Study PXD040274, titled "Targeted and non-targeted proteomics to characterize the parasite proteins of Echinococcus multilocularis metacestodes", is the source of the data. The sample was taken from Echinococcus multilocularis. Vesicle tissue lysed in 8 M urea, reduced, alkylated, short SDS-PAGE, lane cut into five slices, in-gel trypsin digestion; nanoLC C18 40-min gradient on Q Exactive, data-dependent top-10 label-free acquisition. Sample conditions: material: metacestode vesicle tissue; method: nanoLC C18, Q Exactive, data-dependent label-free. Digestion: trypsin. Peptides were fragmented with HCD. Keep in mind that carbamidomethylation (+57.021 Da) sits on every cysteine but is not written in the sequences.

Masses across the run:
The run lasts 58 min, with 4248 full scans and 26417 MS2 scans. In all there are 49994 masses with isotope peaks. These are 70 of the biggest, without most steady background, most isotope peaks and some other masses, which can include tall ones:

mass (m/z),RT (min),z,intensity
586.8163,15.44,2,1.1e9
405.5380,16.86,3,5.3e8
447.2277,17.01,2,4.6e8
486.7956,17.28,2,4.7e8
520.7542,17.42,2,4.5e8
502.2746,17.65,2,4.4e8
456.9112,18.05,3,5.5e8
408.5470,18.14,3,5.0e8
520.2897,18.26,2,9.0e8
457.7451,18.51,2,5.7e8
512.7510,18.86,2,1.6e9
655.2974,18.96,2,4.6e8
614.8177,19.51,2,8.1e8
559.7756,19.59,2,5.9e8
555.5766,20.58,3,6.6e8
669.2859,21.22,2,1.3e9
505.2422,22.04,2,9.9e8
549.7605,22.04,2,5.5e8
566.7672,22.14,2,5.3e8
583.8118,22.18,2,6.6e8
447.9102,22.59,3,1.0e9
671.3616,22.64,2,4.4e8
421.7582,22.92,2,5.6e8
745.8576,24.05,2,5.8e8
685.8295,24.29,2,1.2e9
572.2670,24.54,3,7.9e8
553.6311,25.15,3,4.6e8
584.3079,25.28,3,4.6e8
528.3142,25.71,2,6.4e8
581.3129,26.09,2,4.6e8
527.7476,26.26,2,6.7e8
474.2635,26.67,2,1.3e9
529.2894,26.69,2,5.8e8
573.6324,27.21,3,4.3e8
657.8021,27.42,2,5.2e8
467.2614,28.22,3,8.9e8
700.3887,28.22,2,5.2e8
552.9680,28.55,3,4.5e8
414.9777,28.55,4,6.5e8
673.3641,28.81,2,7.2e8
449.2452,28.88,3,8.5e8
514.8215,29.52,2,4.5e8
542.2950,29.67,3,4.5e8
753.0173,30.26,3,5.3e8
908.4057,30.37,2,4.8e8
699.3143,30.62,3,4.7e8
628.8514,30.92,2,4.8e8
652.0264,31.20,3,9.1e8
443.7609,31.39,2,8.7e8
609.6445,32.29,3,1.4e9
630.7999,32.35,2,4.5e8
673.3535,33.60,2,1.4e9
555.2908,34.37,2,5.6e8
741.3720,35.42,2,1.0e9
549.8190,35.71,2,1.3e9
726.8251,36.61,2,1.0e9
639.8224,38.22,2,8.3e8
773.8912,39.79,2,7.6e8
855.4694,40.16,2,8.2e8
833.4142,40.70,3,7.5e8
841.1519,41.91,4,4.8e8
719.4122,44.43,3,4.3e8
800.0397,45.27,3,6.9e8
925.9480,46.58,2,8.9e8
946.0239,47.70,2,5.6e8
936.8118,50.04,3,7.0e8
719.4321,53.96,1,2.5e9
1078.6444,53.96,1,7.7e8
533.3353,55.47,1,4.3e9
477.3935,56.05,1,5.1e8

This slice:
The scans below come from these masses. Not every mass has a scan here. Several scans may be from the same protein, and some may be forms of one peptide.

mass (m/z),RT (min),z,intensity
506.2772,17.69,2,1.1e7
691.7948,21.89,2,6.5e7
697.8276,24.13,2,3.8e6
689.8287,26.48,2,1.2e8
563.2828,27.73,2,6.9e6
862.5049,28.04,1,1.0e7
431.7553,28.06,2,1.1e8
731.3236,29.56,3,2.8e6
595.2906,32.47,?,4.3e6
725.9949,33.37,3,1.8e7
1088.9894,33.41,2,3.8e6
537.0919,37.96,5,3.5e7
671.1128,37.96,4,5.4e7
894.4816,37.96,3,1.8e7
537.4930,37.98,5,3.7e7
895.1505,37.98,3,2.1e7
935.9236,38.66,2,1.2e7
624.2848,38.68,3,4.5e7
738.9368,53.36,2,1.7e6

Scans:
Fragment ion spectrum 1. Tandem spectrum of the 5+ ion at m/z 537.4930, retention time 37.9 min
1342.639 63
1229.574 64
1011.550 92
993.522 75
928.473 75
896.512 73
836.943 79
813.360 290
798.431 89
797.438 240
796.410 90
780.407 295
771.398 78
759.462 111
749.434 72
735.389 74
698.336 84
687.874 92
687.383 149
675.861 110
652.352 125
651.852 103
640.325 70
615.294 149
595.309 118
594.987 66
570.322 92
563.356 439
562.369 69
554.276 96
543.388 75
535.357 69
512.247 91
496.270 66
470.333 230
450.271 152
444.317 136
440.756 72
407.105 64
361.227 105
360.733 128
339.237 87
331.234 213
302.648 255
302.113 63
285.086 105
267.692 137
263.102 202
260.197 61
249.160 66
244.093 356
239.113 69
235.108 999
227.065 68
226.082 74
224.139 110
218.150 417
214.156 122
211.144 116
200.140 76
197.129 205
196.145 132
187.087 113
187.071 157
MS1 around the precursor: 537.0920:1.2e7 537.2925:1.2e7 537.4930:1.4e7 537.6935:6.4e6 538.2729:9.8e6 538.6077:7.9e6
Ranking: {"QLKPLWDQLGEAYKDHSEVIIAK with an M+2 precursor": 0.99}
From: Protein disulfide-isomerase (EmuJ_000094600, A0A087VY02)
Peak identities: 200.140 = y2-H2O+; 214.156 = a2+; 218.150 = y2+; 224.139 = b2-H2O+; 331.234 = y3+; 339.237 = LKP internal; 444.317 = y4+; 450.271 = b4-NH3+; 496.270 = b8-H2O++; 512.247 = PLWD internal; 543.388 = y5+; 562.369 = b5-H2O+; 563.356 = b5-NH3+; 570.322 = y10++; 651.852 = y11++; 652.352 = y11++ isotope; 687.383 = y12++; 749.434 = b6-NH3+; 759.462 = y7+; 771.398 = y20+++; 780.407 = y14++; 836.943 = y15++; 896.512 = y8+; 993.522 = y9-H2O+; 1011.550 = y9+

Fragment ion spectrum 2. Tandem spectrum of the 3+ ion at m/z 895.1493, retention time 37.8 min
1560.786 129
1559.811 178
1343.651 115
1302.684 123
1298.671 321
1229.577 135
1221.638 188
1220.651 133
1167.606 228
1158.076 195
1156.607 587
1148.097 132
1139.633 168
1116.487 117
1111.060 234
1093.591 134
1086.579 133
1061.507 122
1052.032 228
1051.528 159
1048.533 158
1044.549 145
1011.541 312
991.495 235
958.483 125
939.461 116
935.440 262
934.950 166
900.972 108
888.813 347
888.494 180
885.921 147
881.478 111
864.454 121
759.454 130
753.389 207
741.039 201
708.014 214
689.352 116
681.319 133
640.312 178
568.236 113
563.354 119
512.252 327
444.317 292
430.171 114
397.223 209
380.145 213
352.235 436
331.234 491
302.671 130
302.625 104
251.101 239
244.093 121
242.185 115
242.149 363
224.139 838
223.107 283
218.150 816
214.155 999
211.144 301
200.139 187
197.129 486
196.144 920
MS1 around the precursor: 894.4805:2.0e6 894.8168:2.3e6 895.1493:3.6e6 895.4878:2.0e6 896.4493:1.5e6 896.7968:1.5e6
Ranking: {"QLKPLWDQLGEAYKDHSEVIIAK with an M+2 precursor": 0.99}
From: Protein disulfide-isomerase (EmuJ_000094600, A0A087VY02)
Peak identities: 200.139 = y2-H2O+; 211.144 = PL internal; 214.155 = a2+; 218.150 = y2+; 224.139 = b2-H2O+; 242.149 = b2+; 242.185 = LK internal; 244.093 = DQ internal; 331.234 = y3+; 352.235 = b3-H2O+; 397.223 = PLW internal; 430.171 = WDQ internal; 444.317 = y4+; 512.252 = PLWD internal; 563.354 = b5-NH3+; 753.389 = PLWDQL internal; 759.454 = y7+; 864.454 = b7-NH3+; 881.478 = b7+; 888.494 = prec-H2O+++; 888.813 = prec-NH3+++; 900.972 = y16++; 958.483 = y17++; 1011.541 = y9+; 1051.528 = y18++; 1052.032 = y18++ isotope; 1061.507 = b18-NH3++; 1111.060 = b19-NH3++; 1139.633 = y10+; 1148.097 = y20-NH3++; 1156.607 = y20++; 1167.606 = b20-NH3++; 1220.651 = y21++; 1302.684 = y11+; 1559.811 = y14+

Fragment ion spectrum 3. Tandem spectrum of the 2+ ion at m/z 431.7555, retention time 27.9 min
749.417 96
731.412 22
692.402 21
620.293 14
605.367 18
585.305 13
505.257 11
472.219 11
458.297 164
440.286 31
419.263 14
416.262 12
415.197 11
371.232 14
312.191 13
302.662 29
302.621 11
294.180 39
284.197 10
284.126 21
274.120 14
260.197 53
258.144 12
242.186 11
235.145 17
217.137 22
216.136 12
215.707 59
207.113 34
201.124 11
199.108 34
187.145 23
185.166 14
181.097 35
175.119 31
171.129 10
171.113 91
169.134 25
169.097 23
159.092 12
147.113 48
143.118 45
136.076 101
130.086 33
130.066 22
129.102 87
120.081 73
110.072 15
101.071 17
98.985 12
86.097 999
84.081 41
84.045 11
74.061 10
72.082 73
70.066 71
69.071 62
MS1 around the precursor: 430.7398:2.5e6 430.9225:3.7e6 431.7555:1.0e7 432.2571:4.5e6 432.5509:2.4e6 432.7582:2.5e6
Ranking: {"IGSFPTLK": 0.99}
From: Protein disulfide-isomerase (EmuJ_000094600, A0A087VY02)
Peak identities: 70.066 = imm. P; 74.061 = imm. T; 84.081 = imm. K-NH3; 86.097 = imm. L/I; 120.081 = imm. F; 129.102 = y1-H2O+; 130.086 = y1-NH3+; 143.118 = a2+; 147.113 = y1+; 171.113 = b2+; 181.097 = PT-H2O internal; 199.108 = PT internal; 242.186 = y2-H2O+; 258.144 = b3+; 260.197 = y2+; 294.180 = y5-H2O++; 312.191 = PTL internal; 440.286 = y4-H2O+; 458.297 = y4+; 585.305 = b6-H2O+; 605.367 = y5+; 692.402 = y6+; 731.412 = y7-H2O+; 749.417 = y7+

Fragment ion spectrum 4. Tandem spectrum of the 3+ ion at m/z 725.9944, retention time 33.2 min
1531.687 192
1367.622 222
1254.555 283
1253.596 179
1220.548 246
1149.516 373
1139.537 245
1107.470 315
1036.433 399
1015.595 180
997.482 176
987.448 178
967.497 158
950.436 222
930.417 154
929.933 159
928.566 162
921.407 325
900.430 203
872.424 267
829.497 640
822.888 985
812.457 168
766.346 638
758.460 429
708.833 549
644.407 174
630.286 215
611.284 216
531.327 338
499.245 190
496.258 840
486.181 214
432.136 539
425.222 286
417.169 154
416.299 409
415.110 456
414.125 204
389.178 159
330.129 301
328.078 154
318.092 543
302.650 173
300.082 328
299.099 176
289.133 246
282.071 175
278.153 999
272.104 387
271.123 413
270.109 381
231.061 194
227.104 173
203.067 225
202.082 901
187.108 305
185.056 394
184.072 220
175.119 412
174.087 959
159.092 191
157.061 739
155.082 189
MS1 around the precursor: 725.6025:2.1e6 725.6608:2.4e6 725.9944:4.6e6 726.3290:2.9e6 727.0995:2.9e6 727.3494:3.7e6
Ranking: {"NSDDVIDYNGDRTVDAFMK with an M+1 precursor": 0.99}
From: Protein disulfide-isomerase (EmuJ_000094600, A0A087VY02)
Peak identities: 174.087 = a2+; 184.072 = b2-H2O+; 185.056 = b2-NH3+; 202.082 = b2+; 203.067 = SD internal; 231.061 = DD internal; 278.153 = y2+; 299.099 = b3-H2O+; 300.082 = b3-NH3+; 318.092 = SDD internal; 330.129 = DDV internal; 414.125 = b4-H2O+; 415.110 = b4-NH3+; 425.222 = y3+; 432.136 = b4+; 496.258 = y4+; 611.284 = y5+; 708.833 = y12++; 766.346 = y13++; 822.888 = y14++; 872.424 = y15++; 929.933 = y16++; 967.497 = y8+; 987.448 = y17++; 1253.596 = y11+; 1531.687 = y13+

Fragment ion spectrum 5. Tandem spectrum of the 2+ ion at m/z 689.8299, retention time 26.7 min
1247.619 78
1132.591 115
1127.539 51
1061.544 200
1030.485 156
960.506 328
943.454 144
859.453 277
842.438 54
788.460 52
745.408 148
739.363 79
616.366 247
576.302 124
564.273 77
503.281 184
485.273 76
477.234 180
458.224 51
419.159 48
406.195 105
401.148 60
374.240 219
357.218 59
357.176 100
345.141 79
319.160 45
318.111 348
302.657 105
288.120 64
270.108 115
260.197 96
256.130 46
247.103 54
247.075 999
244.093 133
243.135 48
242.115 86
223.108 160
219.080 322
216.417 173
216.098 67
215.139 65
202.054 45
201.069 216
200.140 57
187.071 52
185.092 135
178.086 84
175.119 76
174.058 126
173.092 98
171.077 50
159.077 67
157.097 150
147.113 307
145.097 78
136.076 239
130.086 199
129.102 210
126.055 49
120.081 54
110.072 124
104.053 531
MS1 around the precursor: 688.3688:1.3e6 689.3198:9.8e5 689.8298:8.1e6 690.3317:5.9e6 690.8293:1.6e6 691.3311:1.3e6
Ranking: {"MDATTNELENIK": 0.99}
From: Protein disulfide-isomerase (EmuJ_000094600, A0A087VY02)
Peak identities: 104.053 = imm. M; 129.102 = y1-H2O+; 130.086 = y1-NH3+; 145.097 = AT-CO internal; 147.113 = y1+; 159.077 = DA-CO internal; 173.092 = AT internal; 187.071 = DA internal; 215.139 = EL-CO internal; 216.098 = TN internal; 219.080 = a2+; 243.135 = EL internal; 244.093 = NE internal; 247.075 = b2+; 260.197 = y2+; 270.108 = DAT-H2O internal; 288.120 = DAT internal; 318.111 = b3+; 345.141 = TNE internal; 357.176 = NEL internal; 357.218 = y3-NH3+; 374.240 = y3+; 401.148 = b4-H2O+; 419.159 = b4+; 458.224 = TNEL internal; 485.273 = y4-H2O+; 503.281 = y4+; 616.366 = y5+; 745.408 = y6+; 859.453 = y7+; 960.506 = y8+; 1061.544 = y9+; 1132.591 = y10+; 1247.619 = y11+
Likely interfering peptide: YSPSGFYVASGDK [z=2] - 319.160 = y3+; 406.195 = y4+; 576.302 = y6+; 739.363 = y7+; 943.454 = y9+; 1030.485 = y10+; 1127.539 = y11+

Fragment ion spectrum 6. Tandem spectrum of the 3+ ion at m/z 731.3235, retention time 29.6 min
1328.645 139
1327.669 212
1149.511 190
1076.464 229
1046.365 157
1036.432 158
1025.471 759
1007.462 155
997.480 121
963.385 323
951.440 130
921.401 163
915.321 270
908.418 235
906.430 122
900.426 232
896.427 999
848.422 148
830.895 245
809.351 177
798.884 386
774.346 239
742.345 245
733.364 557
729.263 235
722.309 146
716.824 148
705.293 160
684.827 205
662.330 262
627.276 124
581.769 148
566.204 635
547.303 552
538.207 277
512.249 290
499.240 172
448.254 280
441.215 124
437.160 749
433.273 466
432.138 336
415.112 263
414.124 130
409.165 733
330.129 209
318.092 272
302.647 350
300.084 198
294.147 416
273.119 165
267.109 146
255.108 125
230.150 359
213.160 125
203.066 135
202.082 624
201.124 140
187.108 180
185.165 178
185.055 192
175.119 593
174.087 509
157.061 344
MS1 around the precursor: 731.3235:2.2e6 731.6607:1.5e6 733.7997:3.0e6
Ranking: {"NSDDVIDYNGDRTVDAFM[Oxidation]K with an M+1 precursor": 0.90, "N[Deamidated]SDDVIDYNGDRTVDAFM[Oxidation]K": 0.05}
From: Protein disulfide-isomerase (EmuJ_000094600, A0A087VY02)
Peak identities (top candidate): 174.087 = a2+; 185.055 = b2-NH3+; 202.082 = b2+; 230.150 = y2-CH4SO+; 294.147 = y2+; 300.084 = b3-NH3+; 318.092 = SDD internal; 330.129 = DDV internal; 414.124 = b4-H2O+; 415.112 = b4-NH3+; 432.138 = b4+; 441.215 = y3+; 448.254 = y4-CH4SO+; 512.249 = y4+; 627.276 = y5+; 684.827 = y12-CH4SO++; 716.824 = y12++; 742.345 = y13-CH4SO++; 774.346 = y13++; 798.884 = y14-CH4SO++; 830.895 = y14++; 1036.432 = b9+

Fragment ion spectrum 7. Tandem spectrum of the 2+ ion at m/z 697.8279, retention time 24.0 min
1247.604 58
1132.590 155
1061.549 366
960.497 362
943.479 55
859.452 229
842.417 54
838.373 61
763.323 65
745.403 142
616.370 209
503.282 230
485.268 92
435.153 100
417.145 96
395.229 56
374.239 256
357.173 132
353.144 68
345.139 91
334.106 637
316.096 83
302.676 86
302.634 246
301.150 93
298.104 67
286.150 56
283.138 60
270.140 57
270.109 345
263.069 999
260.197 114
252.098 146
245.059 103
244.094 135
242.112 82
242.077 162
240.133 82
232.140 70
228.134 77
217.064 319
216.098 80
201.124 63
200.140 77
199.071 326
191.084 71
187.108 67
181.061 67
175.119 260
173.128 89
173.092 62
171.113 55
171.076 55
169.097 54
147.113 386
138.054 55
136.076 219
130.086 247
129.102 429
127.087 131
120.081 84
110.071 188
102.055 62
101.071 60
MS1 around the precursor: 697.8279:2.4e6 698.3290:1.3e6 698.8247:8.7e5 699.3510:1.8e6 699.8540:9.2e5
Relative to scan 5, this peptide measures about 16.00 Da heavier. Recurring here: that scan's y4+, y5+, y6+, y7+, y8+, y9+, y10+ and y11+. Shifted by that mass: scan 5's b2+ to 263.069, b3+ to 334.106, b4+ to 435.153.
Ranking: {"M[Oxidation]DATTNELENIK": 0.99}
From: Protein disulfide-isomerase (EmuJ_000094600, A0A087VY02)
Peak identities: 102.055 = imm. E; 129.102 = y1-H2O+; 130.086 = y1-NH3+; 147.113 = y1+; 173.092 = AT internal; 199.071 = b2-CH4SO+; 200.140 = NI-CO internal; 216.098 = TN internal; 228.134 = NI internal; 244.094 = NE internal; 245.059 = b2-H2O+; 260.197 = y2+; 263.069 = b2+; 270.109 = b3-CH4SO+; 316.096 = b3-H2O+; 334.106 = b3+; 345.139 = TNE internal; 374.239 = y3+; 417.145 = b4-H2O+; 435.153 = b4+; 485.268 = y4-H2O+; 503.282 = y4+; 616.370 = y5+; 745.403 = y6+; 842.417 = y7-NH3+; 859.452 = y7+; 943.479 = y8-NH3+; 960.497 = y8+; 1061.549 = y9+; 1132.590 = y10+; 1247.604 = y11+

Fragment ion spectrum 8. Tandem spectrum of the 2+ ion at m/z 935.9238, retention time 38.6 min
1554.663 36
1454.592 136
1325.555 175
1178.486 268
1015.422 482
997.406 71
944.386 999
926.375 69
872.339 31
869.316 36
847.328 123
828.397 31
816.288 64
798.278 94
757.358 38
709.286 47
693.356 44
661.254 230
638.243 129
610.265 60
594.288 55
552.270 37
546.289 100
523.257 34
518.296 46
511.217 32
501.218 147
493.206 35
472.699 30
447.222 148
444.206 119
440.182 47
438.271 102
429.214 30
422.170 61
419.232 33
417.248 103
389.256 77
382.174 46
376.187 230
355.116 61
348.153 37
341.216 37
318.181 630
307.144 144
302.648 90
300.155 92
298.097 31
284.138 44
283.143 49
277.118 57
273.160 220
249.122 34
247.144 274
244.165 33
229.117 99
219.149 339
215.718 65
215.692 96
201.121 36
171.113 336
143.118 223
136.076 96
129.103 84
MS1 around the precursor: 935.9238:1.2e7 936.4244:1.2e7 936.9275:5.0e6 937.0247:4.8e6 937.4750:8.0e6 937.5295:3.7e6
Ranking: {"AVFVEFYAPWCGHCK": 0.99}
From: Protein disulfide-isomerase (EmuJ_000094600, A0A087VY02)
Peak identities: 129.103 = y1-H2O+; 136.076 = imm. Y; 143.118 = a2+; 171.113 = b2+; 201.121 = VE-CO internal; 219.149 = VF-CO internal; 229.117 = VE internal; 247.144 = VF internal; 249.122 = EF-CO internal; 277.118 = EF internal; 284.138 = PW internal; 298.097 = HC internal; 307.144 = y2+; 318.181 = b3+; 355.116 = CGH internal; 376.187 = FVE internal; 382.174 = FYA internal; 389.256 = a4+; 417.248 = b4+; 422.170 = EFY-H2O internal; 440.182 = EFY internal; 444.206 = y3+; 472.699 = y7++; 501.218 = y4+; 511.217 = EFYA internal; 518.296 = a5+; 523.257 = FVEF internal; 546.289 = b5+; 661.254 = y5+; 693.356 = b6+; 798.278 = PWCGHC internal; 847.328 = y6+; 944.386 = y7+; 1015.422 = y8+; 1178.486 = y9+; 1325.555 = y10+; 1454.592 = y11+

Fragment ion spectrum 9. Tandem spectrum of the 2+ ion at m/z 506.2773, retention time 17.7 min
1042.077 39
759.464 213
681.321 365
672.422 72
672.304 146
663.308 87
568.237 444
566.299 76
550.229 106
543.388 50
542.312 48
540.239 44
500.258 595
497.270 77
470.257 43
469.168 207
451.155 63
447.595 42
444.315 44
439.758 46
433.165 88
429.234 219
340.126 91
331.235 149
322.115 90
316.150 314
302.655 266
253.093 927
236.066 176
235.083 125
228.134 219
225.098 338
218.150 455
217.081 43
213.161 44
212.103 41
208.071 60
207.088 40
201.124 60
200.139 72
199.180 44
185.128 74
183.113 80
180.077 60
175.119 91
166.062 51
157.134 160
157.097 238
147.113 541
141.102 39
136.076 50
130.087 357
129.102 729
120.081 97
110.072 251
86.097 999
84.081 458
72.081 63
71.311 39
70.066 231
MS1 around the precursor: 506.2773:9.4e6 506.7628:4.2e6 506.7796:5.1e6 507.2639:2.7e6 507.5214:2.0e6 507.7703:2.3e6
Ranking: {"DHSEVIIAK": 0.99}
From: Protein disulfide-isomerase (EmuJ_000094600, A0A087VY02)
Peak identities: 72.081 = imm. V; 84.081 = imm. K-NH3; 86.097 = imm. L/I; 110.072 = imm. H; 129.102 = y1-H2O+; 130.087 = y1-NH3+; 147.113 = y1+; 157.134 = IA-CO internal; 185.128 = IA internal; 200.139 = y2-H2O+; 201.124 = y2-NH3+; 213.161 = VI internal; 217.081 = SE internal; 218.150 = y2+; 225.098 = a2+; 235.083 = b2-H2O+; 253.093 = b2+; 316.150 = SEV internal; 322.115 = b3-H2O+; 331.235 = y3+; 340.126 = b3+; 429.234 = SEVI internal; 439.758 = y8-H2O++; 444.315 = y4+; 451.155 = b4-H2O+; 469.168 = b4+; 497.270 = prec-H2O++; 540.239 = a5+; 543.388 = y5+; 550.229 = b5-H2O+; 568.237 = b5+; 663.308 = b6-H2O+; 681.321 = b6+; 759.464 = y7+

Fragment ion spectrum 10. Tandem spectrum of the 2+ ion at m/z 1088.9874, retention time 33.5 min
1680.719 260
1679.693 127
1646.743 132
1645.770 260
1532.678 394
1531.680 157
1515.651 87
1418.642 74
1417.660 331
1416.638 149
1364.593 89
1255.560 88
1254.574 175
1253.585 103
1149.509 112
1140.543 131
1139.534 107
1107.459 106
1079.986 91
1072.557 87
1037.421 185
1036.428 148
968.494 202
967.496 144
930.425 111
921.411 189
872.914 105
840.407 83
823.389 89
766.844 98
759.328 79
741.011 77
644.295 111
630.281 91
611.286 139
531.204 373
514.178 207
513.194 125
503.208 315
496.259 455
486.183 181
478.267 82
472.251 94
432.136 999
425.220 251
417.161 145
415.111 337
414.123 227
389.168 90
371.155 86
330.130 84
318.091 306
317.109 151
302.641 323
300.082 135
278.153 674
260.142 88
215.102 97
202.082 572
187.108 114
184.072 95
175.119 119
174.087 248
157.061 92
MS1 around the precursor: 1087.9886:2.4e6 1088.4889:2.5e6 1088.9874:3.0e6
Ranking: {"NSDDVIDYN[Deamidated]GDRTVDAFMK with an M+1 precursor": 0.90}
From: Protein disulfide-isomerase (EmuJ_000094600, A0A087VY02)
Peak identities: 174.087 = a2+; 184.072 = b2-H2O+; 187.108 = DV-CO internal; 202.082 = b2+; 215.102 = DV internal; 260.142 = y2-H2O+; 278.153 = y2+; 300.082 = b3-NH3+; 317.109 = b3+; 318.091 = SDD internal; 330.130 = DDV internal; 414.123 = b4-H2O+; 415.111 = b4-NH3+; 417.161 = SDDV internal; 425.220 = y3+; 432.136 = b4+; 472.251 = DRTV internal; 496.259 = y4+; 503.208 = a5+; 513.194 = b5-H2O+; 514.178 = b5-NH3+; 531.204 = b5+; 611.286 = y5+; 644.295 = b6+; 759.328 = b7+; 766.844 = y13++; 823.389 = y14++; 872.914 = y15++; 921.411 = y16-H2O++; 930.425 = y16++; 967.496 = y8+; 968.494 = y8+ isotope; 1037.421 = b9+; 1079.986 = prec-NH3++; 1139.534 = y10+; 1140.543 = y10+ isotope; 1254.574 = y11+; 1417.660 = y12+; 1515.651 = y13-NH3+; 1532.678 = y13+; 1645.770 = y14+; 1680.719 = b15+

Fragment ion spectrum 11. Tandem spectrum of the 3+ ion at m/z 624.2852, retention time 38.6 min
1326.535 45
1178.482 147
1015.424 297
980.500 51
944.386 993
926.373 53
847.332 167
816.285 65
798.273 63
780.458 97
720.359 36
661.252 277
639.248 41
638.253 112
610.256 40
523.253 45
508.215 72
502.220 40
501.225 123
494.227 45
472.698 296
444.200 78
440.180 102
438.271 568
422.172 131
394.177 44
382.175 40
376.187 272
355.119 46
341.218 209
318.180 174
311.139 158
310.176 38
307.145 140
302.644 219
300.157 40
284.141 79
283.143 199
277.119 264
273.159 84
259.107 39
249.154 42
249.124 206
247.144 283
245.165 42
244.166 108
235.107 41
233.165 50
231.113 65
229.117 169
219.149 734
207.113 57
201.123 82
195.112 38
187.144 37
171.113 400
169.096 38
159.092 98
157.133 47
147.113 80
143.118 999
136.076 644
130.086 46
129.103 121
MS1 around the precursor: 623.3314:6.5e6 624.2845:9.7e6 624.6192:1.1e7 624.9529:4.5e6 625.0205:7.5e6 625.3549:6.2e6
The same neutral mass as scan 8, at another charge and at about the same time. Shared peaks include that scan's y3+, y4+, y5+, y6+, y7+, y7++, y8+ and y9+.
Ranking: {"AVFVEFYAPWCGHCK": 0.99}
From: Protein disulfide-isomerase (EmuJ_000094600, A0A087VY02)
Peak identities: 129.103 = y1-H2O+; 130.086 = y1-NH3+; 136.076 = imm. Y; 143.118 = a2+; 147.113 = y1+; 159.092 = imm. W; 169.096 = AP internal; 171.113 = b2+; 201.123 = VE-CO internal; 207.113 = YA-CO internal; 219.149 = VF-CO internal; 229.117 = VE internal; 235.107 = YA internal; 247.144 = VF internal; 249.124 = EF-CO internal; 259.107 = EF-H2O internal; 277.119 = EF internal; 283.143 = FY-CO internal; 284.141 = PW internal; 307.145 = y2+; 311.139 = FY internal; 318.180 = b3+; 355.119 = CGH internal; 376.187 = FVE internal; 382.175 = FYA internal; 422.172 = EFY-H2O internal; 440.180 = EFY internal; 444.200 = y3+; 472.698 = y7++; 501.225 = y4+; 508.215 = y8++; 523.253 = FVEF internal; 638.253 = PWCGH internal; 661.252 = y5+; 847.332 = y6+; 944.386 = y7+; 1015.424 = y8+; 1178.482 = y9+

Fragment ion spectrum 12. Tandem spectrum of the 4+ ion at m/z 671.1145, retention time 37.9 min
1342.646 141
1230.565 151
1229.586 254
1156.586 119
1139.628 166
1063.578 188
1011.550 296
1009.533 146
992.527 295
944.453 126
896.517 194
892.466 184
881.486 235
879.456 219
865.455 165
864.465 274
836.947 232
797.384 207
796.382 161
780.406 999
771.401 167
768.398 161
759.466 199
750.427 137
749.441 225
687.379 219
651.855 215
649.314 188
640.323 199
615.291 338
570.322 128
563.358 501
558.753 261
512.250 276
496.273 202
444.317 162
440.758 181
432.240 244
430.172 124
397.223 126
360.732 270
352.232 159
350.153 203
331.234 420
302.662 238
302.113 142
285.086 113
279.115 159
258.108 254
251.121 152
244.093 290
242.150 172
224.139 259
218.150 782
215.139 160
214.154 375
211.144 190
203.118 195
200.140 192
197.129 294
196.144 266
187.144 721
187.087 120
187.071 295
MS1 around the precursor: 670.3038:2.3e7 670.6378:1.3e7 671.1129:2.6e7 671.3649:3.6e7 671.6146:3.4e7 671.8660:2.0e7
Against scan 9, the neutral mass is about 1669.89 Da heavier. Recurring here: that scan's y2+, y3+, y4+ and y7+.
Ranking: {"QLKPLWDQLGEAYKDHSEVIIAK": 0.99}
From: Protein disulfide-isomerase (EmuJ_000094600, A0A087VY02)
Peak identities: 187.071 = GE internal; 200.140 = y2-H2O+; 211.144 = PL internal; 214.154 = a2+; 218.150 = y2+; 224.139 = b2-H2O+; 242.150 = b2+; 244.093 = DQ internal; 258.108 = GEA internal; 302.113 = WD internal; 331.234 = y3+; 352.232 = b3-H2O+; 397.223 = PLW internal; 430.172 = WDQ internal; 432.240 = b7-H2O++; 444.317 = y4+; 496.273 = b8-H2O++; 512.250 = PLWD internal; 563.358 = b5-NH3+; 570.322 = y10++; 651.855 = y11++; 687.379 = y12++; 759.466 = y7+; 771.401 = y20+++; 780.406 = y14++; 836.947 = y15++; 864.465 = b7-NH3+; 881.486 = b7+; 892.466 = y16-NH3++; 896.517 = y8+; 992.527 = b8-NH3+; 1011.550 = y9+

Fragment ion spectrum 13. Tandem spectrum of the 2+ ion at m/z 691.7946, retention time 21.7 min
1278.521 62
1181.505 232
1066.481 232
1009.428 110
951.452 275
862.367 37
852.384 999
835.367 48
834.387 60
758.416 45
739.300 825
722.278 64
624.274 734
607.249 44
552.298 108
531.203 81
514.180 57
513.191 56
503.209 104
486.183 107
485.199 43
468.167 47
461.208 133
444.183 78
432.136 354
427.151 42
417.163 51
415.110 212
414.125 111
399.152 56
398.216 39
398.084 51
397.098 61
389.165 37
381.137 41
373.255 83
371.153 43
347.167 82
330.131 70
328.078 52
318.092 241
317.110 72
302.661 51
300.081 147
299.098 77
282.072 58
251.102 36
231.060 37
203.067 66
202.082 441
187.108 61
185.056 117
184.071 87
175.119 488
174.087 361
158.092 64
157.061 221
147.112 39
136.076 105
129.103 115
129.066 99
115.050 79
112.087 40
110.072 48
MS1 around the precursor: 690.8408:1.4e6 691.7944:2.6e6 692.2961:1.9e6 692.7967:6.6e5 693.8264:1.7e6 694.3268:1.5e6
Ranking: {"NSDDVIDYNGDR": 0.99}
From: Protein disulfide-isomerase (EmuJ_000094600, A0A087VY02)
Peak identities: 112.087 = imm. R-NH3; 136.076 = imm. Y; 158.092 = y1-NH3+; 174.087 = a2+; 175.119 = y1+; 184.071 = b2-H2O+; 185.056 = b2-NH3+; 202.082 = b2+; 203.067 = SD internal; 231.060 = DD internal; 299.098 = b3-H2O+; 300.081 = b3-NH3+; 317.110 = b3+; 318.092 = SDD internal; 330.131 = DDV internal; 347.167 = y3+; 414.125 = b4-H2O+; 415.110 = b4-NH3+; 417.163 = SDDV internal; 432.136 = b4+; 444.183 = y4-NH3+; 461.208 = y4+; 503.209 = a5+; 513.191 = b5-H2O+; 514.180 = b5-NH3+; 531.203 = b5+; 607.249 = y5-NH3+; 624.274 = y5+; 722.278 = y6-NH3+; 739.300 = y6+; 852.384 = y7+; 951.452 = y8+; 1066.481 = y9+; 1181.505 = y10+

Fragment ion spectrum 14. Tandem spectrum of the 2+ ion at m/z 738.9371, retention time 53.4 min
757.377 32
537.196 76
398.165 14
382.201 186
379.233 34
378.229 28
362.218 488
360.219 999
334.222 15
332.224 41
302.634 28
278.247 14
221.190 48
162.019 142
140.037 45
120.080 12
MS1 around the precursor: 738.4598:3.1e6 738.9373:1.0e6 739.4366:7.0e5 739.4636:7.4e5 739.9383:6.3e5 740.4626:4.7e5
Ranking: unidentified

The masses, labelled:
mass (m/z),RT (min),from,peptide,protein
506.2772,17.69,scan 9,DHSEVIIAK,Protein disulfide-isomerase (A0A087VY02)
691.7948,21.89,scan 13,NSDDVIDYNGDR,Protein disulfide-isomerase (A0A087VY02)
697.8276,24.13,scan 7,M[Oxidation]DATTNELENIK,Protein disulfide-isomerase (A0A087VY02)
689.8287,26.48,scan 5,MDATTNELENIK,Protein disulfide-isomerase (A0A087VY02)
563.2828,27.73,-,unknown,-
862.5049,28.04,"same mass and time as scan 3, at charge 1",IGSFPTLK,Protein disulfide-isomerase (A0A087VY02)
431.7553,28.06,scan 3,IGSFPTLK,Protein disulfide-isomerase (A0A087VY02)
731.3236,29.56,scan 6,NSDDVIDYNGDRTVDAFM[Oxidation]K with an M+1 precursor,Protein disulfide-isomerase (A0A087VY02)
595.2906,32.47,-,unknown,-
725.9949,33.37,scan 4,NSDDVIDYNGDRTVDAFMK with an M+1 precursor,Protein disulfide-isomerase (A0A087VY02)
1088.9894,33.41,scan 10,NSDDVIDYN[Deamidated]GDRTVDAFMK with an M+1 precursor,Protein disulfide-isomerase (A0A087VY02)
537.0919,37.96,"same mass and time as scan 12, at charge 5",QLKPLWDQLGEAYKDHSEVIIAK,Protein disulfide-isomerase (A0A087VY02)
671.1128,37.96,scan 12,QLKPLWDQLGEAYKDHSEVIIAK,Protein disulfide-isomerase (A0A087VY02)
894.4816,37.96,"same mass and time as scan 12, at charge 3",QLKPLWDQLGEAYKDHSEVIIAK,Protein disulfide-isomerase (A0A087VY02)
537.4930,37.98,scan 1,QLKPLWDQLGEAYKDHSEVIIAK with an M+2 precursor,Protein disulfide-isomerase (A0A087VY02)
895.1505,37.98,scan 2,QLKPLWDQLGEAYKDHSEVIIAK with an M+2 precursor,Protein disulfide-isomerase (A0A087VY02)
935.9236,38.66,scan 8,AVFVEFYAPWCGHCK,Protein disulfide-isomerase (A0A087VY02)
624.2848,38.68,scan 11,AVFVEFYAPWCGHCK,Protein disulfide-isomerase (A0A087VY02)
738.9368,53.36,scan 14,unknown,-

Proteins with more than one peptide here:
- Scans 1, 2, 3, 4, 5, 6, 7, 8, 9, 10, 11, 12 and 13: 7 peptides of Protein disulfide-isomerase (EmuJ_000094600, A0A087VY02). These scans cover residues 383-440 and 445-463 of its 530 residues.